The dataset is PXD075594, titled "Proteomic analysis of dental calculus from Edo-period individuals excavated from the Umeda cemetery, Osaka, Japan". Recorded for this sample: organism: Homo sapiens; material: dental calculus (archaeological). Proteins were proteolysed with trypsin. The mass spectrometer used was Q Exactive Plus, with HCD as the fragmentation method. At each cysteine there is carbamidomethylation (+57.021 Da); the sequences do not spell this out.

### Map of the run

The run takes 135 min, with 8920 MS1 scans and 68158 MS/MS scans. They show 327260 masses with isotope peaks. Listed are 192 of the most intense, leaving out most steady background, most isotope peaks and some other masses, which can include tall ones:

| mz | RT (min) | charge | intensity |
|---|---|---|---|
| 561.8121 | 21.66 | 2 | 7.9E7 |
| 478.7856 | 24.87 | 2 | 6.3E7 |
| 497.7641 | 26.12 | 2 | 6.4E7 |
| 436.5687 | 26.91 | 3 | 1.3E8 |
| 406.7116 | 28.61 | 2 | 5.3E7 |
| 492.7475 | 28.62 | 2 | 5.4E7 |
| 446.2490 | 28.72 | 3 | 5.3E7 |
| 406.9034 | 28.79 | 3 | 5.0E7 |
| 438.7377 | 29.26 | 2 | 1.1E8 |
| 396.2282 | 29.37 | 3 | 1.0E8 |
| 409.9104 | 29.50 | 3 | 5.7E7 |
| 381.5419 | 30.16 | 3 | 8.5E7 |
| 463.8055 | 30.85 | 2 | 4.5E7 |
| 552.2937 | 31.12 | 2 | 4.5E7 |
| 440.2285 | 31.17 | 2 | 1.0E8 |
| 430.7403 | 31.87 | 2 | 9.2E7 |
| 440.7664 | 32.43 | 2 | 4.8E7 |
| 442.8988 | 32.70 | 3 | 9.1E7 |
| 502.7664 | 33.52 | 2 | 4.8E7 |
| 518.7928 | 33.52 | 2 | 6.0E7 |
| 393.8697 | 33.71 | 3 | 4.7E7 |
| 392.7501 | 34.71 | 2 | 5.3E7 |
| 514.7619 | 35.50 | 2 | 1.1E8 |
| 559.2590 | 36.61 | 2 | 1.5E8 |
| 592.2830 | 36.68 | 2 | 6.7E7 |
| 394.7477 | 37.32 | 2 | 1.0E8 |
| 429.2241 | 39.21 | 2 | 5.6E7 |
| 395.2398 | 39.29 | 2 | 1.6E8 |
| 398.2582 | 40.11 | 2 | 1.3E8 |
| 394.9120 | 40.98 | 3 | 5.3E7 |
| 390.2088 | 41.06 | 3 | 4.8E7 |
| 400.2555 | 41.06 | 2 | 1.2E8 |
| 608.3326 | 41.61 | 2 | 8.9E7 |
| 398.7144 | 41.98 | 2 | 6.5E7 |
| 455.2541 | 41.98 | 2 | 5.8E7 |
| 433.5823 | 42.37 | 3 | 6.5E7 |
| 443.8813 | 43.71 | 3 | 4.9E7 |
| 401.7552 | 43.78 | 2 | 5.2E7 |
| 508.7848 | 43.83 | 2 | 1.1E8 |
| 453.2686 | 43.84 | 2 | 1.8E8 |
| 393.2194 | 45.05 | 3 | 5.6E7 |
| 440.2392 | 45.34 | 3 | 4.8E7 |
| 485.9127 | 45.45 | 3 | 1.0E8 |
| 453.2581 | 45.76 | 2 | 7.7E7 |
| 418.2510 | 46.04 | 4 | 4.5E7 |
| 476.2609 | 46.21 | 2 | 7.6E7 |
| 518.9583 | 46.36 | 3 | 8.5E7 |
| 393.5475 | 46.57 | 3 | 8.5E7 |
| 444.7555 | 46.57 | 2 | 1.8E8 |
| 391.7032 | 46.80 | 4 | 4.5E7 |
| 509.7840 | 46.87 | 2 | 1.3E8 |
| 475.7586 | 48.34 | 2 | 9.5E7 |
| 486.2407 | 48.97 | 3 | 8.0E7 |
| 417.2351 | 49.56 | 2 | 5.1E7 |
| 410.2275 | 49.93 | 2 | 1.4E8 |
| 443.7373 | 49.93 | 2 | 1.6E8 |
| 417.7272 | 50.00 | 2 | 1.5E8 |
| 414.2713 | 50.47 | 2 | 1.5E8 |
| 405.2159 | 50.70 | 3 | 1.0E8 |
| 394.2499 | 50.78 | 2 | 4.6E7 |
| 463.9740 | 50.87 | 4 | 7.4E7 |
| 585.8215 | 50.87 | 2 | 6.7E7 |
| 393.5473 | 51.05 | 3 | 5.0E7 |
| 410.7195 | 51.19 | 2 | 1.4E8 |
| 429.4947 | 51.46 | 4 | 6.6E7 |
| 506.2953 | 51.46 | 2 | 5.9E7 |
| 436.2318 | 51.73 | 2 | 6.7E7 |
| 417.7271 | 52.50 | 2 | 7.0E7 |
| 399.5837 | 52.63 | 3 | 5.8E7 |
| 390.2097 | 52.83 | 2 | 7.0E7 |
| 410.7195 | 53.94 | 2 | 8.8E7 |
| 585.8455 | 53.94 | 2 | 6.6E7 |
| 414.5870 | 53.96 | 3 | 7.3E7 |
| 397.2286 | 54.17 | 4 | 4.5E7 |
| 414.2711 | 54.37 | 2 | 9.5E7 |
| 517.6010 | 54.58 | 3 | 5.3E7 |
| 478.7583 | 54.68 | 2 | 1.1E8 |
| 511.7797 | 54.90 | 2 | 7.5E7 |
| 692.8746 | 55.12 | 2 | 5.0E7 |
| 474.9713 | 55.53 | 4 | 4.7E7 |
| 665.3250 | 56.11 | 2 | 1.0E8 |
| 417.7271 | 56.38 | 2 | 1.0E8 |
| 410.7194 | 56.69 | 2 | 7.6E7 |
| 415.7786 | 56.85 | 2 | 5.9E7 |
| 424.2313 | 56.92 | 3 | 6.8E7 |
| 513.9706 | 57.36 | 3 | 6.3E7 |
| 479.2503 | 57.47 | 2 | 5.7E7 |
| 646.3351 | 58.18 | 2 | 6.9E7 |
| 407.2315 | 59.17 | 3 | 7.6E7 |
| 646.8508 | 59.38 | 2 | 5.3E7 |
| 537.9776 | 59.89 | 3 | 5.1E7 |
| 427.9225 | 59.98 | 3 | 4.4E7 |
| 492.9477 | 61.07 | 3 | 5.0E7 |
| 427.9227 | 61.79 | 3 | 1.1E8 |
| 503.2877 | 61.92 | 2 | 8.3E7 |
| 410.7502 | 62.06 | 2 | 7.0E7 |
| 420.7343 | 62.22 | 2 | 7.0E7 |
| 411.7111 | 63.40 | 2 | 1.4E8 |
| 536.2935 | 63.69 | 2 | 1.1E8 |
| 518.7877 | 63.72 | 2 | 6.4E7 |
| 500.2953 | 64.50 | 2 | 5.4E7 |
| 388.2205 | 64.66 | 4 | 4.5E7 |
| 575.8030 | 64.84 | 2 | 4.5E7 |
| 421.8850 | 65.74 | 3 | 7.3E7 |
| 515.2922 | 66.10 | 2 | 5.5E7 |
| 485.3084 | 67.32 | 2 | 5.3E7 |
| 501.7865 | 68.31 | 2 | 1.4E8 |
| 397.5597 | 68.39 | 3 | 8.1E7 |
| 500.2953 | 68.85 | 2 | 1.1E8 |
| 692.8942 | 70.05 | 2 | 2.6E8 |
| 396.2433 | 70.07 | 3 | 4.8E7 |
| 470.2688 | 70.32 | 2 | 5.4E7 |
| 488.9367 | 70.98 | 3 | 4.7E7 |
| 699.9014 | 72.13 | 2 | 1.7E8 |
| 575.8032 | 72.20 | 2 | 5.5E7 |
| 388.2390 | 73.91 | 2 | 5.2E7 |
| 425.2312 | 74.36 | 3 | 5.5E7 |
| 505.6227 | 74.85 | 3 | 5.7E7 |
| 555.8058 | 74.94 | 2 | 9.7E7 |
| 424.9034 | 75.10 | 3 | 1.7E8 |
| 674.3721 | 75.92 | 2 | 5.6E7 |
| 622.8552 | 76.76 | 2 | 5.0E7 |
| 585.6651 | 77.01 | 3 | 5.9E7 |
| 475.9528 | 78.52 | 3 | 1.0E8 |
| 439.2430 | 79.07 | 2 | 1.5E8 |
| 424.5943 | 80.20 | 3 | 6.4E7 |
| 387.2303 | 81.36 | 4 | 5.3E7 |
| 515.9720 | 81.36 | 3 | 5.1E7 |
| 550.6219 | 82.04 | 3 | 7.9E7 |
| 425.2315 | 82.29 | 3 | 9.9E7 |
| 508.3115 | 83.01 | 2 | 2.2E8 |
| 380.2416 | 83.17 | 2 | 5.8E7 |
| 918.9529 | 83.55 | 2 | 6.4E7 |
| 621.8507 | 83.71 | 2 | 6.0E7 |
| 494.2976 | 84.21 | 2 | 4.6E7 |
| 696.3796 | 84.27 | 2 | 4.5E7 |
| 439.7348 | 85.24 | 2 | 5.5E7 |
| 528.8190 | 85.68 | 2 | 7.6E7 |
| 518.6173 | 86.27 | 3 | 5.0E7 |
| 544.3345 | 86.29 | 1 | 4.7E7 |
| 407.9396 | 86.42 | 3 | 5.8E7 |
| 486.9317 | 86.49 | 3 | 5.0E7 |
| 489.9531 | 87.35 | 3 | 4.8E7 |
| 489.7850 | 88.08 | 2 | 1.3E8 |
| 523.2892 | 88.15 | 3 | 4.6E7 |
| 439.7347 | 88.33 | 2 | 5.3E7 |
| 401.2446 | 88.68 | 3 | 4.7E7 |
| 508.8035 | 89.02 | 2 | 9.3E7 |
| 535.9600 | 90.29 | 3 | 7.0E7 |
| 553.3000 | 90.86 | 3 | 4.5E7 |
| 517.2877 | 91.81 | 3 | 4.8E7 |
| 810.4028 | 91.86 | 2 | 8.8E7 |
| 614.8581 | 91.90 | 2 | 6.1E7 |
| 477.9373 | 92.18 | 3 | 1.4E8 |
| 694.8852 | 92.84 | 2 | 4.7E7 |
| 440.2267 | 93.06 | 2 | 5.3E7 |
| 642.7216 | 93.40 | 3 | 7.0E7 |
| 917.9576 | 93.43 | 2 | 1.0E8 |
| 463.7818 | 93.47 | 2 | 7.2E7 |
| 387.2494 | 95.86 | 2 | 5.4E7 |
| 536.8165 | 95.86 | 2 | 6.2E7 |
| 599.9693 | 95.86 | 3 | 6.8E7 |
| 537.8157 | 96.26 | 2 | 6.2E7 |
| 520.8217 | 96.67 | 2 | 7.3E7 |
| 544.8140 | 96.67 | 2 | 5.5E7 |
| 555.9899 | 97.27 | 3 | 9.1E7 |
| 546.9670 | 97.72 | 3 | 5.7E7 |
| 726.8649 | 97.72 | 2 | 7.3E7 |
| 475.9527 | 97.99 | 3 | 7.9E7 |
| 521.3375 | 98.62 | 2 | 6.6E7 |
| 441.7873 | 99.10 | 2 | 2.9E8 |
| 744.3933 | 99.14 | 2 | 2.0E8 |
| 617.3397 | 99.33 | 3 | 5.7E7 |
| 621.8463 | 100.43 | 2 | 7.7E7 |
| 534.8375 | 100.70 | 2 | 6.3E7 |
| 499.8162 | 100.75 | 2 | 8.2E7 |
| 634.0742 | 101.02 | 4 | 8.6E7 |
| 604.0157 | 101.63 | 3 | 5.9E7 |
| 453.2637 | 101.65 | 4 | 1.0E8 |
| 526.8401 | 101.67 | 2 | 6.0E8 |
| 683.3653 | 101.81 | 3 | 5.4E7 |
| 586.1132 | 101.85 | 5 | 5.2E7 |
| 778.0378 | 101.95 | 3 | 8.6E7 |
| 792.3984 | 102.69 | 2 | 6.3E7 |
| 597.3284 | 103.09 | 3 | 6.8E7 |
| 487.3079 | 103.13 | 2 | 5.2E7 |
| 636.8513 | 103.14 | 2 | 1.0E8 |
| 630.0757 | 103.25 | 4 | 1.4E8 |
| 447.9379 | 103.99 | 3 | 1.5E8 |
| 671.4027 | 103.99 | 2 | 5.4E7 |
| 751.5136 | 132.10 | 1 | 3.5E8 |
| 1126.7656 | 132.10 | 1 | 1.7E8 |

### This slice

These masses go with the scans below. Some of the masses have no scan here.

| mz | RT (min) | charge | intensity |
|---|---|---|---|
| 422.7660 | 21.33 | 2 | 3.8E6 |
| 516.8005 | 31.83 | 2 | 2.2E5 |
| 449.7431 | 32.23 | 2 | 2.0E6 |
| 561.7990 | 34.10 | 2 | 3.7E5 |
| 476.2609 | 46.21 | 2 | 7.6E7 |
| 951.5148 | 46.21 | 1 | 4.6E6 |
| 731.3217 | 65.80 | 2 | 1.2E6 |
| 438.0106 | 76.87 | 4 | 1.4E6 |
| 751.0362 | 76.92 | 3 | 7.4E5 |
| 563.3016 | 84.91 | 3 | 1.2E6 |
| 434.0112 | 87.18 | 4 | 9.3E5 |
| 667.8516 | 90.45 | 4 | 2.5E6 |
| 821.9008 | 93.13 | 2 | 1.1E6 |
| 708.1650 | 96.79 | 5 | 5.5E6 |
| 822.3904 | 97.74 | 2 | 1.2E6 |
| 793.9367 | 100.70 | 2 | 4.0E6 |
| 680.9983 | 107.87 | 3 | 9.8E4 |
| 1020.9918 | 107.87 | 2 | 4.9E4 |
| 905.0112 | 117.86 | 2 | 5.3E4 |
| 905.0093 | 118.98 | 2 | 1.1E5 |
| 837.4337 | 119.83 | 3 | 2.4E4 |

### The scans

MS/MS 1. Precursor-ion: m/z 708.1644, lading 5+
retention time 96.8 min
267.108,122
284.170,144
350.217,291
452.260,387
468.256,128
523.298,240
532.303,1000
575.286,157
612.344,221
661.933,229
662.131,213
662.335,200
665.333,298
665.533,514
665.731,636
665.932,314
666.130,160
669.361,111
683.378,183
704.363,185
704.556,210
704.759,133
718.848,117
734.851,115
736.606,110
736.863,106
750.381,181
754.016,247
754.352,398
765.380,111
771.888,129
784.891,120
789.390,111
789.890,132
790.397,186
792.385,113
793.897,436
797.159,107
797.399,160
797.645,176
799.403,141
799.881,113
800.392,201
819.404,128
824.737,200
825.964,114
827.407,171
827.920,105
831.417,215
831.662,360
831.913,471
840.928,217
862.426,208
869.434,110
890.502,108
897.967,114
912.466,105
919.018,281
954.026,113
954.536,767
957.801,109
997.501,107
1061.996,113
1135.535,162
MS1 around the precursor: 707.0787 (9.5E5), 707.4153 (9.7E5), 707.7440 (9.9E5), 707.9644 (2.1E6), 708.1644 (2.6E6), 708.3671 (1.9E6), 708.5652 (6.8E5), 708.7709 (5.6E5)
Possible sequences:
1) VLHENFGIERGIMTTIHSYTGDQRVLDAPHK selected as M+2 (90%)
Interpreted peaks:
267.108,122 "n/a"
284.170,144 "y(2)+"
350.217,291 "b(3)+"
452.260,387 "y(4)+"
468.256,128 "n/a"
523.298,240 "y(9)-H2O++"
532.303,1000 "y(9)++"
575.286,157 "y(15)+++"
612.344,221 "n/a"
661.933,229 "n/a"
662.131,213 "n/a"
662.335,200 "n/a"
665.333,298 "y(29)^5"
665.533,514 "y(29)^5 13C"
665.731,636 "y(29)^5 13C2"
665.932,314 "y(29)^5 13C3"
666.130,160 "n/a"
669.361,111 "n/a"
683.378,183 "n/a"
704.363,185 "precursor-NH3^5"
704.556,210 "n/a"
704.759,133 "n/a"
718.848,117 "n/a"
734.851,115 "n/a"
736.606,110 "n/a"
736.863,106 "n/a"
750.381,181 "y(13)++"
754.016,247 "n/a"
754.352,398 "n/a"
765.380,111 "n/a"
771.888,129 "n/a"
784.891,120 "y(14)-H2O++"
789.390,111 "n/a"
789.890,132 "n/a"
790.397,186 "b(14)-H2O++"
792.385,113 "n/a"
793.897,436 "y(14)++"
797.159,107 "n/a"
797.399,160 "b(7)+"
797.645,176 "n/a"
799.403,141 "b(14)++"
799.881,113 "n/a"
800.392,201 "n/a"
819.404,128 "n/a"
824.737,200 "b(22)+++"
825.964,114 "n/a"
827.407,171 "n/a"
827.920,105 "n/a"
831.417,215 "n/a"
831.662,360 "n/a"
831.913,471 "n/a"
840.928,217 "b(15)-H2O++"
862.426,208 "y(15)++"
869.434,110 "n/a"
890.502,108 "n/a"
897.967,114 "b(16)-NH3++"
912.466,105 "n/a"
919.018,281 "n/a"
954.026,113 "n/a"
954.536,767 "n/a"
957.801,109 "n/a"
997.501,107 "n/a"
1061.996,113 "n/a"
1135.535,162 "n/a"

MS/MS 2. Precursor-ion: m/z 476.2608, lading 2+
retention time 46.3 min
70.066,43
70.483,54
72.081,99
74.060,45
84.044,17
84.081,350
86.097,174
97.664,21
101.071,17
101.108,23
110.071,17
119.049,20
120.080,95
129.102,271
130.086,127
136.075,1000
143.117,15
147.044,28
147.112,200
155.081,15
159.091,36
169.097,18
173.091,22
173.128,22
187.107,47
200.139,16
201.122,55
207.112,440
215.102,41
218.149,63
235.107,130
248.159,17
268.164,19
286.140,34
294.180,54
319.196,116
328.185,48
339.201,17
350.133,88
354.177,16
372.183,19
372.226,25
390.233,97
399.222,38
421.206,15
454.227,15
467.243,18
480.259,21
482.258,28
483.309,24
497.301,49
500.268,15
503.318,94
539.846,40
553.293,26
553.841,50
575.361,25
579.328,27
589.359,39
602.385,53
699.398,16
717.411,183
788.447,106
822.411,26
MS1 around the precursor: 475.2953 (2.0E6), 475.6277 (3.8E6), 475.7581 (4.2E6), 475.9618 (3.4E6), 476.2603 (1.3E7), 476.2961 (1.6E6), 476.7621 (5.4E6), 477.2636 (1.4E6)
Possible sequences:
1) YADVLATAK (99%)
Interpreted peaks:
70.066,43 "n/a"
70.483,54 "n/a"
72.081,99 "Imm-V"
74.060,45 "Imm-T"
84.044,17 "n/a"
84.081,350 "Imm-K-NH3"
86.097,174 "Imm-L/I"
97.664,21 "n/a"
101.071,17 "n/a"
101.108,23 "Imm-K"
110.071,17 "n/a"
119.049,20 "n/a"
120.080,95 "n/a"
129.102,271 "y(1)-H2O+"
130.086,127 "y(1)-NH3+"
136.075,1000 "Imm-Y"
143.117,15 "n/a"
147.044,28 "n/a"
147.112,200 "y(1)+"
155.081,15 "AT-H2O internal"
159.091,36 "n/a"
169.097,18 "n/a"
173.091,22 "AT internal"
173.128,22 "n/a"
187.107,47 "y(4)-NH3++"
200.139,16 "y(2)-H2O+"
201.122,55 "y(2)-NH3+"
207.112,440 "a(2)+"
215.102,41 "DV internal"
218.149,63 "y(2)+"
235.107,130 "b(2)+"
248.159,17 "n/a"
268.164,19 "n/a"
286.140,34 "ADV internal"
294.180,54 "n/a"
319.196,116 "y(3)+"
328.185,48 "DVL internal"
339.201,17 "n/a"
350.133,88 "b(3)+"
354.177,16 "n/a"
372.183,19 "n/a"
372.226,25 "y(4)-H2O+"
390.233,97 "y(4)+"
399.222,38 "ADVL internal"
421.206,15 "n/a"
454.227,15 "n/a"
467.243,18 "n/a"
480.259,21 "n/a"
482.258,28 "n/a"
483.309,24 "n/a"
497.301,49 "n/a"
500.268,15 "n/a"
503.318,94 "y(5)+"
539.846,40 "n/a"
553.293,26 "n/a"
553.841,50 "n/a"
575.361,25 "n/a"
579.328,27 "n/a"
589.359,39 "n/a"
602.385,53 "y(6)+"
699.398,16 "y(7)-H2O+"
717.411,183 "y(7)+"
788.447,106 "y(8)+"
822.411,26 "n/a"

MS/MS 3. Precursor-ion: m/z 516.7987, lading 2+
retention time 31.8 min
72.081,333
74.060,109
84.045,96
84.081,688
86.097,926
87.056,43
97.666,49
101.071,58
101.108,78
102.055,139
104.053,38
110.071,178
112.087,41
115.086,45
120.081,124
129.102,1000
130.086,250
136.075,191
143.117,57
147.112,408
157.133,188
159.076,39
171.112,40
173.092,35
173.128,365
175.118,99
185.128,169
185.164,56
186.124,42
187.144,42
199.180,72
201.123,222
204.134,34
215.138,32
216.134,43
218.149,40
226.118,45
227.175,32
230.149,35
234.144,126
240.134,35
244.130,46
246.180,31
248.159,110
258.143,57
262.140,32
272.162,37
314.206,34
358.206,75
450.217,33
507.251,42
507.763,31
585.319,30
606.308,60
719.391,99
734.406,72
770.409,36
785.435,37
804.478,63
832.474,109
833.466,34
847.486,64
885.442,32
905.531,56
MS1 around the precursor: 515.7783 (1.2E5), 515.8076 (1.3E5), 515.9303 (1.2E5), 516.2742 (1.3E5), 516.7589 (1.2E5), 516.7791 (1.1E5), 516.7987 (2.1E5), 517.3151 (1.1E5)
Possible sequences:
1) SILIN(deam)KDTK (98%)
Interpreted peaks:
72.081,333 "n/a"
74.060,109 "Imm-T"
84.045,96 "n/a"
84.081,688 "Imm-K-NH3"
86.097,926 "Imm-L/I"
87.056,43 "n/a"
97.666,49 "n/a"
101.071,58 "n/a"
101.108,78 "Imm-K"
102.055,139 "n/a"
104.053,38 "n/a"
110.071,178 "n/a"
112.087,41 "n/a"
115.086,45 "n/a"
120.081,124 "n/a"
129.102,1000 "y(1)-H2O+"
130.086,250 "y(1)-NH3+"
136.075,191 "n/a"
143.117,57 "n/a"
147.112,408 "y(1)+"
157.133,188 "n/a"
159.076,39 "n/a"
171.112,40 "n/a"
173.092,35 "n/a"
173.128,365 "a(2)+"
175.118,99 "n/a"
185.128,169 "n/a"
185.164,56 "n/a"
186.124,42 "n/a"
187.144,42 "n/a"
199.180,72 "n/a"
201.123,222 "b(2)+"
204.134,34 "n/a"
215.138,32 "n/a"
216.134,43 "n/a"
218.149,40 "n/a"
226.118,45 "n/a"
227.175,32 "n/a"
230.149,35 "y(2)-H2O+"
234.144,126 "n/a"
240.134,35 "n/a"
244.130,46 "n/a"
246.180,31 "n/a"
248.159,110 "y(2)+"
258.143,57 "n/a"
262.140,32 "n/a"
272.162,37 "n/a"
314.206,34 "b(3)+"
358.206,75 "n/a"
450.217,33 "n/a"
507.251,42 "n/a"
507.763,31 "n/a"
585.319,30 "n/a"
606.308,60 "y(5)+"
719.391,99 "y(6)+"
734.406,72 "n/a"
770.409,36 "n/a"
785.435,37 "b(7)+"
804.478,63 "n/a"
832.474,109 "y(7)+"
833.466,34 "n/a"
847.486,64 "n/a"
885.442,32 "n/a"
905.531,56 "n/a"

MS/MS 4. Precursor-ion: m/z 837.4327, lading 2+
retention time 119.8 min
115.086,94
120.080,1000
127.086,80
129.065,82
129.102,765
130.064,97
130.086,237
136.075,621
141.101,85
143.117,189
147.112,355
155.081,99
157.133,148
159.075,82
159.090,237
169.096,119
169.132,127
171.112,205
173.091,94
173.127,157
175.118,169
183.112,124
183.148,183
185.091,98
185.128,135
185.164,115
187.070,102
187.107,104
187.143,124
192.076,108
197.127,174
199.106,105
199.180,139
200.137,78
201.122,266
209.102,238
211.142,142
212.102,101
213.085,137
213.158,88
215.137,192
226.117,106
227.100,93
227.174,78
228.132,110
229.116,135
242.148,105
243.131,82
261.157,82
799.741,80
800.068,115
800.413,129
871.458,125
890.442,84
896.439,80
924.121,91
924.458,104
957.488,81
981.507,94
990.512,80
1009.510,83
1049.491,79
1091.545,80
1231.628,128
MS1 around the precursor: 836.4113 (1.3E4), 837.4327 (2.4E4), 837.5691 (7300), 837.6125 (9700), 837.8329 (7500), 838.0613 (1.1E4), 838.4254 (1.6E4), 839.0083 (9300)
Possible sequences: unknown

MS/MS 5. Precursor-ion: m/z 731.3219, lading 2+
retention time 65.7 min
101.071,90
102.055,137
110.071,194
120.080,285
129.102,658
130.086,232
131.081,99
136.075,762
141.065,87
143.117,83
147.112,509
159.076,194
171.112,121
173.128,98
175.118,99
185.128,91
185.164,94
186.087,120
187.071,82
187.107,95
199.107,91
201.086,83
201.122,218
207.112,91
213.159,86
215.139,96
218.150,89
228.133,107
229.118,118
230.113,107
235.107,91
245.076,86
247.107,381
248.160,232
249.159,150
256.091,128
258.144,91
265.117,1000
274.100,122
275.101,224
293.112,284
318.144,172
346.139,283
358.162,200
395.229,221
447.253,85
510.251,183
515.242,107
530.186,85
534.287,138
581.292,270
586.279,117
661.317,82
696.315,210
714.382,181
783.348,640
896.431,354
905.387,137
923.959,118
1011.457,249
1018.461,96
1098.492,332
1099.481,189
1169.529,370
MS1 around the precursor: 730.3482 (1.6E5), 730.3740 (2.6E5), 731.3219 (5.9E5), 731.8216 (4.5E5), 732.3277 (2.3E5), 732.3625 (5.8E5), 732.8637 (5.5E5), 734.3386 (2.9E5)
Possible sequences:
1) EYASDLSDADFTK (99%)
Interpreted peaks:
101.071,90 "n/a"
102.055,137 "a(1)+"
110.071,194 "n/a"
120.080,285 "Imm-F"
129.102,658 "y(1)-H2O+"
130.086,232 "y(1)-NH3+"
131.081,99 "AS-CO internal"
136.075,762 "Imm-Y"
141.065,87 "AS-H2O internal"
143.117,83 "n/a"
147.112,509 "y(1)+"
159.076,194 "AS internal"
171.112,121 "n/a"
173.128,98 "LS-CO internal"
175.118,99 "n/a"
185.128,91 "n/a"
185.164,94 "n/a"
186.087,120 "n/a"
187.071,82 "DA internal"
187.107,95 "n/a"
199.107,91 "n/a"
201.086,83 "n/a"
201.122,218 "LS internal"
207.112,91 "YA-CO internal"
213.159,86 "n/a"
215.139,96 "n/a"
218.150,89 "n/a"
228.133,107 "n/a"
229.118,118 "DL internal"
230.113,107 "n/a"
235.107,91 "YA internal"
245.076,86 "n/a"
247.107,381 "n/a"
248.160,232 "y(2)+"
249.159,150 "n/a"
256.091,128 "ASD-H2O internal"
258.144,91 "n/a"
265.117,1000 "a(2)+"
274.100,122 "ASD internal"
275.101,224 "b(2)-H2O+"
293.112,284 "b(2)+"
318.144,172 "n/a"
346.139,283 "b(3)-H2O+"
358.162,200 "n/a"
395.229,221 "y(3)+"
447.253,85 "n/a"
510.251,183 "y(4)+"
515.242,107 "n/a"
530.186,85 "n/a"
534.287,138 "n/a"
581.292,270 "y(5)+"
586.279,117 "n/a"
661.317,82 "n/a"
696.315,210 "y(6)+"
714.382,181 "n/a"
783.348,640 "y(7)+"
896.431,354 "y(8)+"
905.387,137 "n/a"
923.959,118 "n/a"
1011.457,249 "y(9)+"
1018.461,96 "n/a"
1098.492,332 "y(10)+"
1099.481,189 "n/a"
1169.529,370 "y(11)+"

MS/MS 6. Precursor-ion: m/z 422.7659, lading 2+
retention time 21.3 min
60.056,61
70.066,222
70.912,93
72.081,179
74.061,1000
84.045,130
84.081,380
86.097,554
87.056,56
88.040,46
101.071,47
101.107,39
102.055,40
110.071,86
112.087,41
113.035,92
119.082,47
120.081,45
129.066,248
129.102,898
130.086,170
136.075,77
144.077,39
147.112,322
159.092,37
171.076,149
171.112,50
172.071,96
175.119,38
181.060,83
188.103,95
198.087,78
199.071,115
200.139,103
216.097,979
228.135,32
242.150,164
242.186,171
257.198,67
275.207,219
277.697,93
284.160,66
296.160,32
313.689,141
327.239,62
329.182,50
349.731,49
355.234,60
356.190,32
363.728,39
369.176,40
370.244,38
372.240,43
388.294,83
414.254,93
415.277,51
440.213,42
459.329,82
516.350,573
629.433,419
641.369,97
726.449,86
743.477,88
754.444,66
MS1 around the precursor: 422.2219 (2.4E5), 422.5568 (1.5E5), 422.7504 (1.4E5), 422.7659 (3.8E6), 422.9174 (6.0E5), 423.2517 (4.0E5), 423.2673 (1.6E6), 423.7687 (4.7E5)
Possible sequences:
1) TNLGALKK (99%)
Interpreted peaks:
60.056,61 "n/a"
70.066,222 "n/a"
70.912,93 "n/a"
72.081,179 "n/a"
74.061,1000 "a(1)+"
84.045,130 "n/a"
84.081,380 "Imm-K-NH3"
86.097,554 "Imm-L/I"
87.056,56 "Imm-N"
88.040,46 "n/a"
101.071,47 "GA-CO internal"
101.107,39 "Imm-K"
102.055,40 "n/a"
110.071,86 "n/a"
112.087,41 "n/a"
113.035,92 "n/a"
119.082,47 "n/a"
120.081,45 "n/a"
129.066,248 "GA internal"
129.102,898 "y(1)-H2O+"
130.086,170 "y(1)-NH3+"
136.075,77 "n/a"
144.077,39 "n/a"
147.112,322 "y(1)+"
159.092,37 "n/a"
171.076,149 "n/a"
171.112,50 "LG internal"
172.071,96 "n/a"
175.119,38 "n/a"
181.060,83 "n/a"
188.103,95 "a(2)+"
198.087,78 "b(2)-H2O+"
199.071,115 "b(2)-NH3+"
200.139,103 "NL-CO internal"
216.097,979 "b(2)+"
228.135,32 "NL internal"
242.150,164 "LGA internal"
242.186,171 "LK internal"
257.198,67 "y(2)-H2O+"
275.207,219 "y(2)+"
277.697,93 "n/a"
284.160,66 "n/a"
296.160,32 "n/a"
313.689,141 "n/a"
327.239,62 "n/a"
329.182,50 "b(3)+"
349.731,49 "n/a"
355.234,60 "LGAL internal"
356.190,32 "NLGA internal"
363.728,39 "y(7)-NH3++"
369.176,40 "b(4)-NH3+"
370.244,38 "GALK internal"
372.240,43 "y(7)++"
388.294,83 "y(3)+"
414.254,93 "precursor-NH3++"
415.277,51 "n/a"
440.213,42 "b(5)-NH3+"
459.329,82 "y(4)+"
516.350,573 "y(5)+"
629.433,419 "y(6)+"
641.369,97 "n/a"
726.449,86 "y(7)-NH3+"
743.477,88 "y(7)+"
754.444,66 "n/a"

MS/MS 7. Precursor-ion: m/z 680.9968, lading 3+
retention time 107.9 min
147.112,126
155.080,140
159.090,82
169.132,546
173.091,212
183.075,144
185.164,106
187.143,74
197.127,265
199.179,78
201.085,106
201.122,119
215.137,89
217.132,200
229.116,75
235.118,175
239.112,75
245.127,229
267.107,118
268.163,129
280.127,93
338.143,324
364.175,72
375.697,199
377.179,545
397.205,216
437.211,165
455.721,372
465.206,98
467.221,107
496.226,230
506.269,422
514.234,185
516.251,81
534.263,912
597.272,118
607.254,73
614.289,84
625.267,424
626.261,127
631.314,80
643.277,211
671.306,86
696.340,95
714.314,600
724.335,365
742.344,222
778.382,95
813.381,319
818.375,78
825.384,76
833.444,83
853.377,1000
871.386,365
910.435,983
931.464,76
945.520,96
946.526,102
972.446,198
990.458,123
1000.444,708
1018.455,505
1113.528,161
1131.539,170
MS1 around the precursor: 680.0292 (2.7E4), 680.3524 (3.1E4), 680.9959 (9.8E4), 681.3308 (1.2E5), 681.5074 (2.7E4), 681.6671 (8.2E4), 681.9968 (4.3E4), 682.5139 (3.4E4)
Possible sequences:
1) EAGFTHVEFLPVAEHPFGG (99%)
Interpreted peaks:
147.112,126 "n/a"
155.080,140 "n/a"
159.090,82 "n/a"
169.132,546 "PV-CO internal"
173.091,212 "a(2)+"
183.075,144 "b(2)-H2O+"
185.164,106 "n/a"
187.143,74 "n/a"
197.127,265 "PV internal"
199.179,78 "n/a"
201.085,106 "b(2)+"
201.122,119 "VE-CO internal"
215.137,89 "n/a"
217.132,200 "PF-CO internal"
229.116,75 "VE internal"
235.118,175 "HP internal"
239.112,75 "TH internal"
245.127,229 "PF internal"
267.107,118 "EH internal"
268.163,129 "PVA internal"
280.127,93 "y(3)+"
338.143,324 "AEH internal"
364.175,72 "n/a"
375.697,199 "n/a"
377.179,545 "y(4)+"
397.205,216 "PVAE internal"
437.211,165 "VAEH internal"
455.721,372 "y(9)++"
465.206,98 "n/a"
467.221,107 "THVE internal"
496.226,230 "n/a"
506.269,422 "n/a"
514.234,185 "y(5)+"
516.251,81 "n/a"
534.263,912 "PVAEH internal"
597.272,118 "n/a"
607.254,73 "n/a"
614.289,84 "n/a"
625.267,424 "b(6)-H2O+"
626.261,127 "n/a"
631.314,80 "PVAEHP internal"
643.277,211 "b(6)+"
671.306,86 "n/a"
696.340,95 "n/a"
714.314,600 "y(7)+"
724.335,365 "b(7)-H2O+"
742.344,222 "b(7)+"
778.382,95 "n/a"
813.381,319 "y(8)+"
818.375,78 "n/a"
825.384,76 "n/a"
833.444,83 "n/a"
853.377,1000 "b(8)-H2O+"
871.386,365 "b(8)+"
910.435,983 "y(9)+"
931.464,76 "n/a"
945.520,96 "n/a"
946.526,102 "n/a"
972.446,198 "n/a"
990.458,123 "a(9)+"
1000.444,708 "b(9)-H2O+"
1018.455,505 "b(9)+"
1113.528,161 "b(10)-H2O+"
1131.539,170 "b(10)+"

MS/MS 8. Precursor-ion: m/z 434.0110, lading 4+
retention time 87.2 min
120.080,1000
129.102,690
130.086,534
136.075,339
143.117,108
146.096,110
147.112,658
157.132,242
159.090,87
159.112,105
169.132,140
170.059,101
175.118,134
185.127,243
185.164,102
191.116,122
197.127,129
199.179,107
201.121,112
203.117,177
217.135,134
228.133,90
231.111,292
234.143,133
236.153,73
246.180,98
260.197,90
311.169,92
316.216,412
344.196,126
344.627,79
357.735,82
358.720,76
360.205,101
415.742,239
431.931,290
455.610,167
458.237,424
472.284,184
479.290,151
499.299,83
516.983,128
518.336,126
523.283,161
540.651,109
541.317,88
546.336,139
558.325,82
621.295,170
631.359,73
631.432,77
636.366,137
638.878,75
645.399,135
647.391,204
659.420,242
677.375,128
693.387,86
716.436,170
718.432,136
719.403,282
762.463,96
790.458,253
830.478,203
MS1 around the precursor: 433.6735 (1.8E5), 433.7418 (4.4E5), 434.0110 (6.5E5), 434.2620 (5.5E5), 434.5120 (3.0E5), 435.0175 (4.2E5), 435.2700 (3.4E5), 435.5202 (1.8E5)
Possible sequences:
1) LLRYLMLNAGRVVSK (99%)
Interpreted peaks:
120.080,1000 "n/a"
129.102,690 "y(1)-H2O+"
130.086,534 "y(1)-NH3+"
136.075,339 "Imm-Y"
143.117,108 "n/a"
146.096,110 "n/a"
147.112,658 "y(1)+"
157.132,242 "n/a"
159.090,87 "n/a"
159.112,105 "n/a"
169.132,140 "n/a"
170.059,101 "n/a"
175.118,134 "n/a"
185.127,243 "n/a"
185.164,102 "n/a"
191.116,122 "n/a"
197.127,129 "n/a"
199.179,107 "a(2)+"
201.121,112 "n/a"
203.117,177 "n/a"
217.135,134 "n/a"
228.133,90 "n/a"
231.111,292 "n/a"
234.143,133 "y(2)+"
236.153,73 "n/a"
246.180,98 "n/a"
260.197,90 "n/a"
311.169,92 "n/a"
316.216,412 "n/a"
344.196,126 "n/a"
344.627,79 "n/a"
357.735,82 "n/a"
358.720,76 "y(7)++"
360.205,101 "n/a"
415.742,239 "y(8)++"
431.931,290 "n/a"
455.610,167 "n/a"
458.237,424 "n/a"
472.284,184 "y(9)++"
479.290,151 "n/a"
499.299,83 "n/a"
516.983,128 "n/a"
518.336,126 "n/a"
523.283,161 "n/a"
540.651,109 "y(14)+++"
541.317,88 "n/a"
546.336,139 "b(4)+"
558.325,82 "n/a"
621.295,170 "n/a"
631.359,73 "n/a"
631.432,77 "n/a"
636.366,137 "n/a"
638.878,75 "n/a"
645.399,135 "y(6)+"
647.391,204 "n/a"
659.420,242 "b(5)+"
677.375,128 "n/a"
693.387,86 "n/a"
716.436,170 "y(7)+"
718.432,136 "n/a"
719.403,282 "n/a"
762.463,96 "a(6)+"
790.458,253 "b(6)+"
830.478,203 "y(8)+"

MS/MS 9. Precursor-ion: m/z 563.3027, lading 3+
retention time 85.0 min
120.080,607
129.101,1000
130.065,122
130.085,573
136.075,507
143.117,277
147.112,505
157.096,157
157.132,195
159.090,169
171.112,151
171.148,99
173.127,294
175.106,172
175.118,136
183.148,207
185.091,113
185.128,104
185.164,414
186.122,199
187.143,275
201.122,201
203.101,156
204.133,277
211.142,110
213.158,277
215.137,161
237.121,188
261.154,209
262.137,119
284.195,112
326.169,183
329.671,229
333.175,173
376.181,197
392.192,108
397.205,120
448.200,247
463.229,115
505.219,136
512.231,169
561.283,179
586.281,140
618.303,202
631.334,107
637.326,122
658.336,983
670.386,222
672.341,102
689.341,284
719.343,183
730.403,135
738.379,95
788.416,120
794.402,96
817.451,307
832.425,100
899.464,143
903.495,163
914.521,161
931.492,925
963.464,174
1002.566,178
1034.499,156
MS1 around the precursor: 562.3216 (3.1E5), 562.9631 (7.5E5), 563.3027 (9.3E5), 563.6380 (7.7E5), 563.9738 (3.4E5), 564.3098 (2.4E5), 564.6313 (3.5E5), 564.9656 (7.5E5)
Possible sequences:
1) VLVRSDFNVPLDADK (99%)
Interpreted peaks:
120.080,607 "Imm-F"
129.101,1000 "y(1)-H2O+"
130.065,122 "n/a"
130.085,573 "y(1)-NH3+"
136.075,507 "n/a"
143.117,277 "n/a"
147.112,505 "y(1)+"
157.096,157 "n/a"
157.132,195 "n/a"
159.090,169 "n/a"
171.112,151 "n/a"
171.148,99 "n/a"
173.127,294 "n/a"
175.106,172 "n/a"
175.118,136 "n/a"
183.148,207 "n/a"
185.091,113 "n/a"
185.128,104 "n/a"
185.164,414 "a(2)+"
186.122,199 "n/a"
187.143,275 "n/a"
201.122,201 "n/a"
203.101,156 "n/a"
204.133,277 "n/a"
211.142,110 "n/a"
213.158,277 "b(2)+"
215.137,161 "n/a"
237.121,188 "n/a"
261.154,209 "n/a"
262.137,119 "y(2)+"
284.195,112 "n/a"
326.169,183 "PLD internal"
329.671,229 "y(6)++"
333.175,173 "y(3)+"
376.181,197 "n/a"
392.192,108 "n/a"
397.205,120 "PLDA internal"
448.200,247 "y(4)+"
463.229,115 "n/a"
505.219,136 "n/a"
512.231,169 "PLDAD internal"
561.283,179 "y(5)+"
586.281,140 "n/a"
618.303,202 "n/a"
631.334,107 "n/a"
637.326,122 "n/a"
658.336,983 "y(6)+"
670.386,222 "b(6)+"
672.341,102 "n/a"
689.341,284 "n/a"
719.343,183 "n/a"
730.403,135 "n/a"
738.379,95 "y(13)++"
788.416,120 "n/a"
794.402,96 "n/a"
817.451,307 "b(7)+"
832.425,100 "n/a"
899.464,143 "n/a"
903.495,163 "a(8)+"
914.521,161 "n/a"
931.492,925 "b(8)+"
963.464,174 "n/a"
1002.566,178 "n/a"
1034.499,156 "n/a"

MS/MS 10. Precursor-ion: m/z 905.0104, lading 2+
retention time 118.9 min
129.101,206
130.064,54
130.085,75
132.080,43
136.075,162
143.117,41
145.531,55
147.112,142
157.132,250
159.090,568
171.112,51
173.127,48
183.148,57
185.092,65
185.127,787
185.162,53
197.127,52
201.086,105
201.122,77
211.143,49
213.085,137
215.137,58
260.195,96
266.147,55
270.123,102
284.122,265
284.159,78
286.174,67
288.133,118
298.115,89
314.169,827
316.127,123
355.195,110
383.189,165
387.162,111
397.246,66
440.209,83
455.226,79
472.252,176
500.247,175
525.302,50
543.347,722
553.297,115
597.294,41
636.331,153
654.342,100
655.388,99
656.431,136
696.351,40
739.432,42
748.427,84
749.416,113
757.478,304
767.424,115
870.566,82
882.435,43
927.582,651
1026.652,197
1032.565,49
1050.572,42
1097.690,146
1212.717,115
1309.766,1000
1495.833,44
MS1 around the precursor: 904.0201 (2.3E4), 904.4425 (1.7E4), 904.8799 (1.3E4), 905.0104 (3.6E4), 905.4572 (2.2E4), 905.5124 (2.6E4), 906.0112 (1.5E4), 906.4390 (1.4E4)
Possible sequences:
1) IAEWPDAVGITLPSVIK (99%)
Interpreted peaks:
129.101,206 "y(1)-H2O+"
130.064,54 "n/a"
130.085,75 "y(1)-NH3+"
132.080,43 "n/a"
136.075,162 "n/a"
143.117,41 "AV-CO internal"
145.531,55 "n/a"
147.112,142 "y(1)+"
157.132,250 "a(2)+"
159.090,568 "Imm-W"
171.112,51 "AV internal"
173.127,48 "n/a"
183.148,57 "LP-CO internal"
185.092,65 "PS internal"
185.127,787 "b(2)+"
185.162,53 "n/a"
197.127,52 "IT-H2O internal"
201.086,105 "AE internal"
201.122,77 "n/a"
211.143,49 "LP internal"
213.085,137 "PD internal"
215.137,58 "IT internal"
260.195,96 "y(2)+"
266.147,55 "PSV-H2O internal"
270.123,102 "n/a"
284.122,265 "PDA internal"
284.159,78 "PSV internal"
286.174,67 "a(3)+"
288.133,118 "EW-CO internal"
298.115,89 "EW-H2O internal"
314.169,827 "b(3)+"
316.127,123 "EW internal"
355.195,110 "n/a"
383.189,165 "PDAV internal"
387.162,111 "AEW internal"
397.246,66 "n/a"
440.209,83 "PDAVG internal"
455.226,79 "n/a"
472.252,176 "a(4)+"
500.247,175 "b(4)+"
525.302,50 "n/a"
543.347,722 "y(5)+"
553.297,115 "PDAVGI internal"
597.294,41 "b(5)+"
636.331,153 "n/a"
654.342,100 "n/a"
655.388,99 "y(13)++"
656.431,136 "y(6)+"
696.351,40 "n/a"
739.432,42 "n/a"
748.427,84 "y(14)++"
749.416,113 "n/a"
757.478,304 "y(7)+"
767.424,115 "n/a"
870.566,82 "y(8)+"
882.435,43 "b(8)+"
927.582,651 "y(9)+"
1026.652,197 "y(10)+"
1032.565,49 "n/a"
1050.572,42 "n/a"
1097.690,146 "y(11)+"
1212.717,115 "y(12)+"
1309.766,1000 "y(13)+"
1495.833,44 "y(14)+"

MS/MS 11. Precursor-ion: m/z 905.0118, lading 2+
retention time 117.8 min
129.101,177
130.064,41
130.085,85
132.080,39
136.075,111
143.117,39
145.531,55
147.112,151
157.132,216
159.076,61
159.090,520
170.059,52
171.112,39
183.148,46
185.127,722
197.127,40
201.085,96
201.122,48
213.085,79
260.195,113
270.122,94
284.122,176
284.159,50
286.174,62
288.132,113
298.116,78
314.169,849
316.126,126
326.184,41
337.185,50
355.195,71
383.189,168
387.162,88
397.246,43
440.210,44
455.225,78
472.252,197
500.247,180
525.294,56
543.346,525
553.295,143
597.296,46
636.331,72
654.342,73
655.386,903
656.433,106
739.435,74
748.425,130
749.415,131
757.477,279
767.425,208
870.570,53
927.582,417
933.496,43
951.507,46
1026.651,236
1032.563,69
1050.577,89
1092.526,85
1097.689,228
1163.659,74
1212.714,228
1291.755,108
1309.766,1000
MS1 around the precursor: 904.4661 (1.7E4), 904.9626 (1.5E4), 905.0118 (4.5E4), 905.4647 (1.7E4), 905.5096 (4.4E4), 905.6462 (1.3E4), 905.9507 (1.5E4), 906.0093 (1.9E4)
Same precursor as scan 10. Shared peaks include that scan's y(7)+, y(9)+, y(10)+, y(11)+, y(12)+, y(13)+, y(13)++ and y(14)++.
Possible sequences:
1) IAEWPDAVGITLPSVIK (99%)
Interpreted peaks:
129.101,177 "y(1)-H2O+"
130.064,41 "n/a"
130.085,85 "y(1)-NH3+"
132.080,39 "n/a"
136.075,111 "n/a"
143.117,39 "AV-CO internal"
145.531,55 "n/a"
147.112,151 "y(1)+"
157.132,216 "a(2)+"
159.076,61 "n/a"
159.090,520 "Imm-W"
170.059,52 "n/a"
171.112,39 "AV internal"
183.148,46 "n/a"
185.127,722 "b(2)+"
197.127,40 "n/a"
201.085,96 "AE internal"
201.122,48 "n/a"
213.085,79 "PD internal"
260.195,113 "y(2)+"
270.122,94 "n/a"
284.122,176 "PDA internal"
284.159,50 "PSV internal"
286.174,62 "a(3)+"
288.132,113 "EW-CO internal"
298.116,78 "EW-H2O internal"
314.169,849 "b(3)+"
316.126,126 "EW internal"
326.184,41 "n/a"
337.185,50 "n/a"
355.195,71 "n/a"
383.189,168 "PDAV internal"
387.162,88 "AEW internal"
397.246,43 "n/a"
440.210,44 "PDAVG internal"
455.225,78 "n/a"
472.252,197 "a(4)+"
500.247,180 "b(4)+"
525.294,56 "n/a"
543.346,525 "y(5)+"
553.295,143 "PDAVGI internal"
597.296,46 "b(5)+"
636.331,72 "n/a"
654.342,73 "n/a"
655.386,903 "y(13)++"
656.433,106 "y(6)+"
739.435,74 "n/a"
748.425,130 "y(14)++"
749.415,131 "n/a"
757.477,279 "y(7)+"
767.425,208 "n/a"
870.570,53 "n/a"
927.582,417 "y(9)+"
933.496,43 "n/a"
951.507,46 "n/a"
1026.651,236 "y(10)+"
1032.563,69 "n/a"
1050.577,89 "n/a"
1092.526,85 "n/a"
1097.689,228 "y(11)+"
1163.659,74 "n/a"
1212.714,228 "y(12)+"
1291.755,108 "y(13)-H2O+"
1309.766,1000 "y(13)+"

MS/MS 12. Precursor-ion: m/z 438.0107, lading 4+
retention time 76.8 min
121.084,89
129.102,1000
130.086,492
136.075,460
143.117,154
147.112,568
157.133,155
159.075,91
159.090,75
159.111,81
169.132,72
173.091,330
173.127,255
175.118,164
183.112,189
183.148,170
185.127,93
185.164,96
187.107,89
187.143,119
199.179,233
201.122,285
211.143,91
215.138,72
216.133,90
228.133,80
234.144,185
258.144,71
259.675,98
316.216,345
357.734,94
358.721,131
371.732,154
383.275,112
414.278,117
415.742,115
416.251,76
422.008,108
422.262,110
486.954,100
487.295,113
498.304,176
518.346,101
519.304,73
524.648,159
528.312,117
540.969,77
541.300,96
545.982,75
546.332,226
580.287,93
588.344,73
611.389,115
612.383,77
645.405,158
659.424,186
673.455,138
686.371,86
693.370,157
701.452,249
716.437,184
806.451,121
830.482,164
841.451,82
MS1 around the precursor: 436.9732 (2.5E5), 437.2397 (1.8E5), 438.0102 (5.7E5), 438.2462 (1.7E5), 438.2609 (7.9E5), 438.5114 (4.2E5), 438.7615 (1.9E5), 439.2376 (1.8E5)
Against scan 8, this peptide measures about 16.00 Da heavier. Shared peaks include that scan's b(5)+, y(1)+, y(2)+, y(6)+, y(7)+, y(7)++, y(8)+ and y(8)++. Shifted by that mass, divided by the ion's charge: that scan's b(6)+ to 806.451, y(14)+++ to 545.982.
Possible sequences:
1) LLRYLM(ox)LNAGRVVSK (99%)
Interpreted peaks:
121.084,89 "n/a"
129.102,1000 "y(1)-H2O+"
130.086,492 "y(1)-NH3+"
136.075,460 "Imm-Y"
143.117,154 "n/a"
147.112,568 "y(1)+"
157.133,155 "n/a"
159.075,91 "n/a"
159.090,75 "n/a"
159.111,81 "n/a"
169.132,72 "n/a"
173.091,330 "n/a"
173.127,255 "n/a"
175.118,164 "n/a"
183.112,189 "n/a"
183.148,170 "n/a"
185.127,93 "n/a"
185.164,96 "n/a"
187.107,89 "n/a"
187.143,119 "n/a"
199.179,233 "a(2)+"
201.122,285 "n/a"
211.143,91 "n/a"
215.138,72 "n/a"
216.133,90 "y(2)-H2O+"
228.133,80 "n/a"
234.144,185 "y(2)+"
258.144,71 "n/a"
259.675,98 "n/a"
316.216,345 "n/a"
357.734,94 "n/a"
358.721,131 "y(7)++"
371.732,154 "n/a"
383.275,112 "b(3)+"
414.278,117 "n/a"
415.742,115 "y(8)++"
416.251,76 "n/a"
422.008,108 "precursor-CH4SO++++"
422.262,110 "precursor-CH4SO++++ 13C"
486.954,100 "n/a"
487.295,113 "n/a"
498.304,176 "n/a"
518.346,101 "a(4)+"
519.304,73 "n/a"
524.648,159 "n/a"
528.312,117 "n/a"
540.969,77 "n/a"
541.300,96 "n/a"
545.982,75 "y(14)+++"
546.332,226 "b(4)+"
580.287,93 "RYLM(ox) internal"
588.344,73 "n/a"
611.389,115 "n/a"
612.383,77 "n/a"
645.405,158 "y(6)+"
659.424,186 "b(5)+"
673.455,138 "n/a"
686.371,86 "n/a"
693.370,157 "n/a"
701.452,249 "n/a"
716.437,184 "y(7)+"
806.451,121 "b(6)+"
830.482,164 "y(8)+"
841.451,82 "n/a"

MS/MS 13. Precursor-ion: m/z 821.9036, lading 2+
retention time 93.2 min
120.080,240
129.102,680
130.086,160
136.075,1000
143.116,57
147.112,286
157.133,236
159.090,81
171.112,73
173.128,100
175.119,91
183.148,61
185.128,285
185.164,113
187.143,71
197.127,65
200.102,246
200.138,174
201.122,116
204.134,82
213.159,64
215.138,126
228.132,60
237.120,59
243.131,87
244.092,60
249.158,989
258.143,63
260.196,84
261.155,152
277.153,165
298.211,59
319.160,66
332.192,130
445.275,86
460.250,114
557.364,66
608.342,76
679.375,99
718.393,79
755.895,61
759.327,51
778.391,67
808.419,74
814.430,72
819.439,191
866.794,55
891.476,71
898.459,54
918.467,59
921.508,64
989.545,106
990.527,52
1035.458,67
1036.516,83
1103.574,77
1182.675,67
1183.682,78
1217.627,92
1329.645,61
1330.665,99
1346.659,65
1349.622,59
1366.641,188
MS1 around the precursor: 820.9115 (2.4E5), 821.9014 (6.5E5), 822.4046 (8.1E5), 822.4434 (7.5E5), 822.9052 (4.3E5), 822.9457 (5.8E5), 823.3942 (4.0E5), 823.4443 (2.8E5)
Possible sequences:
1) YIGGSEDLEAYLAKN (99%)
Interpreted peaks:
120.080,240 "n/a"
129.102,680 "n/a"
130.086,160 "n/a"
136.075,1000 "Imm-Y"
143.116,57 "n/a"
147.112,286 "n/a"
157.133,236 "n/a"
159.090,81 "n/a"
171.112,73 "n/a"
173.128,100 "n/a"
175.119,91 "n/a"
183.148,61 "n/a"
185.128,285 "n/a"
185.164,113 "n/a"
187.143,71 "n/a"
197.127,65 "n/a"
200.102,246 "n/a"
200.138,174 "n/a"
201.122,116 "n/a"
204.134,82 "n/a"
213.159,64 "n/a"
215.138,126 "n/a"
228.132,60 "IGG internal"
237.120,59 "n/a"
243.131,87 "n/a"
244.092,60 "n/a"
249.158,989 "a(2)+"
258.143,63 "n/a"
260.196,84 "n/a"
261.155,152 "y(2)+"
277.153,165 "b(2)+"
298.211,59 "n/a"
319.160,66 "n/a"
332.192,130 "y(3)+"
445.275,86 "y(4)+"
460.250,114 "n/a"
557.364,66 "n/a"
608.342,76 "y(5)+"
679.375,99 "y(6)+"
718.393,79 "n/a"
755.895,61 "n/a"
759.327,51 "n/a"
778.391,67 "n/a"
808.419,74 "y(7)+"
814.430,72 "n/a"
819.439,191 "n/a"
866.794,55 "n/a"
891.476,71 "n/a"
898.459,54 "n/a"
918.467,59 "n/a"
921.508,64 "y(8)+"
989.545,106 "n/a"
990.527,52 "n/a"
1035.458,67 "b(10)+"
1036.516,83 "n/a"
1103.574,77 "n/a"
1182.675,67 "n/a"
1183.682,78 "n/a"
1217.627,92 "n/a"
1329.645,61 "n/a"
1330.665,99 "n/a"
1346.659,65 "n/a"
1349.622,59 "y(13)-NH3+"
1366.641,188 "y(13)+"

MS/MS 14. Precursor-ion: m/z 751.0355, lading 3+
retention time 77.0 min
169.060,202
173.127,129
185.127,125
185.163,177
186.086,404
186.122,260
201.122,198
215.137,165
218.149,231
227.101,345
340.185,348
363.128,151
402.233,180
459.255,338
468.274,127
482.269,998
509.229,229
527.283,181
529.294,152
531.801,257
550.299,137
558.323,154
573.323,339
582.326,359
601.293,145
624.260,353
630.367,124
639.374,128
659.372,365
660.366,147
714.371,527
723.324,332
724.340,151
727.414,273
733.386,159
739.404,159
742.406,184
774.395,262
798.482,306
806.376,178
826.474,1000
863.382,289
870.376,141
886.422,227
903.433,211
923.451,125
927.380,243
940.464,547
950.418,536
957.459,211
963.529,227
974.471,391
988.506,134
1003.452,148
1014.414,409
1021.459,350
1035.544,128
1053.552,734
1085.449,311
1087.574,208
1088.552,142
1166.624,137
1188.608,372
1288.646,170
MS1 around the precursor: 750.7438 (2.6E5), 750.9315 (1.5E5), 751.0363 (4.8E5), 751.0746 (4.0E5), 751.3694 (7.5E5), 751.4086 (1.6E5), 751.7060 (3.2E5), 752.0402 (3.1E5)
Possible sequences:
1) GQTEGKIPELLASGM(ox)VDNM(ox)TK (99%)
Interpreted peaks:
169.060,202 "b(2)-NH3+"
173.127,129 "n/a"
185.127,125 "n/a"
185.163,177 "n/a"
186.086,404 "b(2)+"
186.122,260 "n/a"
201.122,198 "n/a"
215.137,165 "n/a"
218.149,231 "n/a"
227.101,345 "n/a"
340.185,348 "IPE internal"
363.128,151 "NM(ox)T internal"
402.233,180 "n/a"
459.255,338 "n/a"
468.274,127 "KIPE internal"
482.269,998 "n/a"
509.229,229 "y(4)+"
527.283,181 "b(10)++"
529.294,152 "n/a"
531.801,257 "n/a"
550.299,137 "n/a"
558.323,154 "n/a"
573.323,339 "n/a"
582.326,359 "n/a"
601.293,145 "b(6)+"
624.260,353 "y(5)+"
630.367,124 "n/a"
639.374,128 "n/a"
659.372,365 "n/a"
660.366,147 "n/a"
714.371,527 "b(7)+"
723.324,332 "y(6)+"
724.340,151 "n/a"
727.414,273 "n/a"
733.386,159 "n/a"
739.404,159 "n/a"
742.406,184 "n/a"
774.395,262 "n/a"
798.482,306 "n/a"
806.376,178 "n/a"
826.474,1000 "n/a"
863.382,289 "y(8)-CH4SO+"
870.376,141 "y(7)+"
886.422,227 "n/a"
903.433,211 "n/a"
923.451,125 "b(9)-NH3+"
927.380,243 "y(8)+"
940.464,547 "b(9)+"
950.418,536 "y(9)-CH4SO+"
957.459,211 "n/a"
963.529,227 "n/a"
974.471,391 "y(18)-NH3++"
988.506,134 "n/a"
1003.452,148 "n/a"
1014.414,409 "y(9)+"
1021.459,350 "y(10)-CH4SO+"
1035.544,128 "b(10)-H2O+"
1053.552,734 "b(10)+"
1085.449,311 "y(10)+"
1087.574,208 "n/a"
1088.552,142 "y(20)-H2O++"
1166.624,137 "b(11)+"
1188.608,372 "n/a"
1288.646,170 "n/a"

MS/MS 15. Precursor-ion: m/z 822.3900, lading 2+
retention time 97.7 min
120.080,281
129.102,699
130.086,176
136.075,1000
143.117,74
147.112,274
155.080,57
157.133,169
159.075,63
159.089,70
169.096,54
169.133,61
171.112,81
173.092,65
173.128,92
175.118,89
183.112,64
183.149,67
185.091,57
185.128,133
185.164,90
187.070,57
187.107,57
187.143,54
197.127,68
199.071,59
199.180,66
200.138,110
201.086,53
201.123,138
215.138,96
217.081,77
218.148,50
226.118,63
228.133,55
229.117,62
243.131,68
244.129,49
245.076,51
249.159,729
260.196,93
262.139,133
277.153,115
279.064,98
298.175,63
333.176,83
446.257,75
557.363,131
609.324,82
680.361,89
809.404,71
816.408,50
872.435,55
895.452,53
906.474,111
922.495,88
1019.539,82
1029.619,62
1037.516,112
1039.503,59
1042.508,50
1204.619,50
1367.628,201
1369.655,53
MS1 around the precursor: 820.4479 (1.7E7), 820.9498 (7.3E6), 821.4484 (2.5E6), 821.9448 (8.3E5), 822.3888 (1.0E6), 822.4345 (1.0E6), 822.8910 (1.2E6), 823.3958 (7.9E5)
Compared with scan 13, this peptide measures about 0.97 Da heavier. Recurring here: scan 13's b(2)+. Moved by the same mass: that scan's y(4)+ to 446.257, y(5)+ to 609.324, y(6)+ to 680.361, y(7)+ to 809.404, y(8)+ to 922.495.
Possible sequences:
1) YIGGSEDLEAYLAKN(deam) (99%)
Interpreted peaks:
120.080,281 "n/a"
129.102,699 "n/a"
130.086,176 "n/a"
136.075,1000 "Imm-Y"
143.117,74 "n/a"
147.112,274 "n/a"
155.080,57 "n/a"
157.133,169 "n/a"
159.075,63 "n/a"
159.089,70 "n/a"
169.096,54 "n/a"
169.133,61 "n/a"
171.112,81 "n/a"
173.092,65 "n/a"
173.128,92 "n/a"
175.118,89 "n/a"
183.112,64 "n/a"
183.149,67 "n/a"
185.091,57 "n/a"
185.128,133 "n/a"
185.164,90 "n/a"
187.070,57 "n/a"
187.107,57 "n/a"
187.143,54 "n/a"
197.127,68 "n/a"
199.071,59 "n/a"
199.180,66 "n/a"
200.138,110 "n/a"
201.086,53 "n/a"
201.123,138 "n/a"
215.138,96 "n/a"
217.081,77 "n/a"
218.148,50 "n/a"
226.118,63 "n/a"
228.133,55 "IGG internal"
229.117,62 "n/a"
243.131,68 "n/a"
244.129,49 "y(2)-H2O+"
245.076,51 "n/a"
249.159,729 "a(2)+"
260.196,93 "n/a"
262.139,133 "y(2)+"
277.153,115 "b(2)+"
279.064,98 "n/a"
298.175,63 "n/a"
333.176,83 "y(3)+"
446.257,75 "y(4)+"
557.363,131 "n/a"
609.324,82 "y(5)+"
680.361,89 "y(6)+"
809.404,71 "y(7)+"
816.408,50 "n/a"
872.435,55 "n/a"
895.452,53 "n/a"
906.474,111 "n/a"
922.495,88 "y(8)+"
1019.539,82 "n/a"
1029.619,62 "n/a"
1037.516,112 "y(9)+"
1039.503,59 "n/a"
1042.508,50 "n/a"
1204.619,50 "n/a"
1367.628,201 "y(13)+"
1369.655,53 "n/a"

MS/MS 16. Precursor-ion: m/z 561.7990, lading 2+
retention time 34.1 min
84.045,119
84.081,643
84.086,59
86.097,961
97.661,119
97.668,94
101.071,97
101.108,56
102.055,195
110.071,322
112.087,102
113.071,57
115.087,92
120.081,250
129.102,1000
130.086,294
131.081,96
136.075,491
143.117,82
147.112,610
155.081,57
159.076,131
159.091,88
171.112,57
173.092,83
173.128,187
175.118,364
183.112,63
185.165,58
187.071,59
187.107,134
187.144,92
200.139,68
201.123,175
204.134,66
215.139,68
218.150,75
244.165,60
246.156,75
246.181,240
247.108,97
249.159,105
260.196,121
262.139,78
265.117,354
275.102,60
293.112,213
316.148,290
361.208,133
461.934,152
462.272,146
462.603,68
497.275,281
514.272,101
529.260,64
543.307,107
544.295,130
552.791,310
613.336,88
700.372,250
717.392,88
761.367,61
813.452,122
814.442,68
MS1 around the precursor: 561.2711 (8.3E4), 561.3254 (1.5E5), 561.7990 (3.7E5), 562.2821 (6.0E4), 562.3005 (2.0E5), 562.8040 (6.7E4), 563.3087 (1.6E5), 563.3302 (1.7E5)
Possible sequences:
1) EYLSVERAR (80%)
2) anything else (20%)
Interpreted peaks:
84.045,119 "Imm-E-H2O"
84.081,643 "n/a"
84.086,59 "n/a"
86.097,961 "Imm-L/I"
97.661,119 "n/a"
97.668,94 "n/a"
101.071,97 "n/a"
101.108,56 "n/a"
102.055,195 "a(1)+"
110.071,322 "n/a"
112.087,102 "Imm-R-NH3"
113.071,57 "n/a"
115.087,92 "n/a"
120.081,250 "n/a"
129.102,1000 "n/a"
130.086,294 "n/a"
131.081,96 "n/a"
136.075,491 "Imm-Y"
143.117,82 "n/a"
147.112,610 "n/a"
155.081,57 "n/a"
159.076,131 "n/a"
159.091,88 "n/a"
171.112,57 "n/a"
173.092,83 "n/a"
173.128,187 "n/a"
175.118,364 "y(1)+"
183.112,63 "n/a"
185.165,58 "n/a"
187.071,59 "n/a"
187.107,134 "n/a"
187.144,92 "n/a"
200.139,68 "n/a"
201.123,175 "n/a"
204.134,66 "n/a"
215.139,68 "n/a"
218.150,75 "n/a"
244.165,60 "n/a"
246.156,75 "y(2)+"
246.181,240 "n/a"
247.108,97 "n/a"
249.159,105 "n/a"
260.196,121 "n/a"
262.139,78 "n/a"
265.117,354 "a(2)+"
275.102,60 "b(2)-H2O+"
293.112,213 "b(2)+"
316.148,290 "SVE internal"
361.208,133 "n/a"
461.934,152 "n/a"
462.272,146 "n/a"
462.603,68 "n/a"
497.275,281 "y(8)++"
514.272,101 "y(4)-NH3+"
529.260,64 "n/a"
543.307,107 "n/a"
544.295,130 "n/a"
552.791,310 "precursor-H2O++"
613.336,88 "y(5)-NH3+"
700.372,250 "y(6)-NH3+"
717.392,88 "y(6)+"
761.367,61 "n/a"
813.452,122 "y(7)-NH3+"
814.442,68 "n/a"

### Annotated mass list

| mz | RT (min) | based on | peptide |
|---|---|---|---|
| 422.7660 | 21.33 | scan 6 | TNLGALKK |
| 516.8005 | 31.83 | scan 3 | SILIN(deam)KDTK |
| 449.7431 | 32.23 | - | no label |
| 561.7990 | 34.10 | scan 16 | EYLSVERAR (uncertain) |
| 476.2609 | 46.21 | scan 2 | YADVLATAK |
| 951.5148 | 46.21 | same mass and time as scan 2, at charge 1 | YADVLATAK |
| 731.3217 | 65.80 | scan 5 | EYASDLSDADFTK |
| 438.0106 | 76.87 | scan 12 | LLRYLM(ox)LNAGRVVSK |
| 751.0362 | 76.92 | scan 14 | GQTEGKIPELLASGM(ox)VDNM(ox)TK |
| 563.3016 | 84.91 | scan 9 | VLVRSDFNVPLDADK |
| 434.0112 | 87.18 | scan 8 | LLRYLMLNAGRVVSK |
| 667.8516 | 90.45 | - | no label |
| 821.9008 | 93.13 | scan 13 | YIGGSEDLEAYLAKN |
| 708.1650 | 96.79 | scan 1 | VLHENFGIERGIMTTIHSYTGDQRVLDAPHK selected as M+2 |
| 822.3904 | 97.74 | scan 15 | YIGGSEDLEAYLAKN(deam) |
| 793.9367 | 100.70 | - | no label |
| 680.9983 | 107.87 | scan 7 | EAGFTHVEFLPVAEHPFGG |
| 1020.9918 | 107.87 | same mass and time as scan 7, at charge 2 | EAGFTHVEFLPVAEHPFGG |
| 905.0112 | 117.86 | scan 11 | IAEWPDAVGITLPSVIK |
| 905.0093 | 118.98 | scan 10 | IAEWPDAVGITLPSVIK |
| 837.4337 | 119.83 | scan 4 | no label |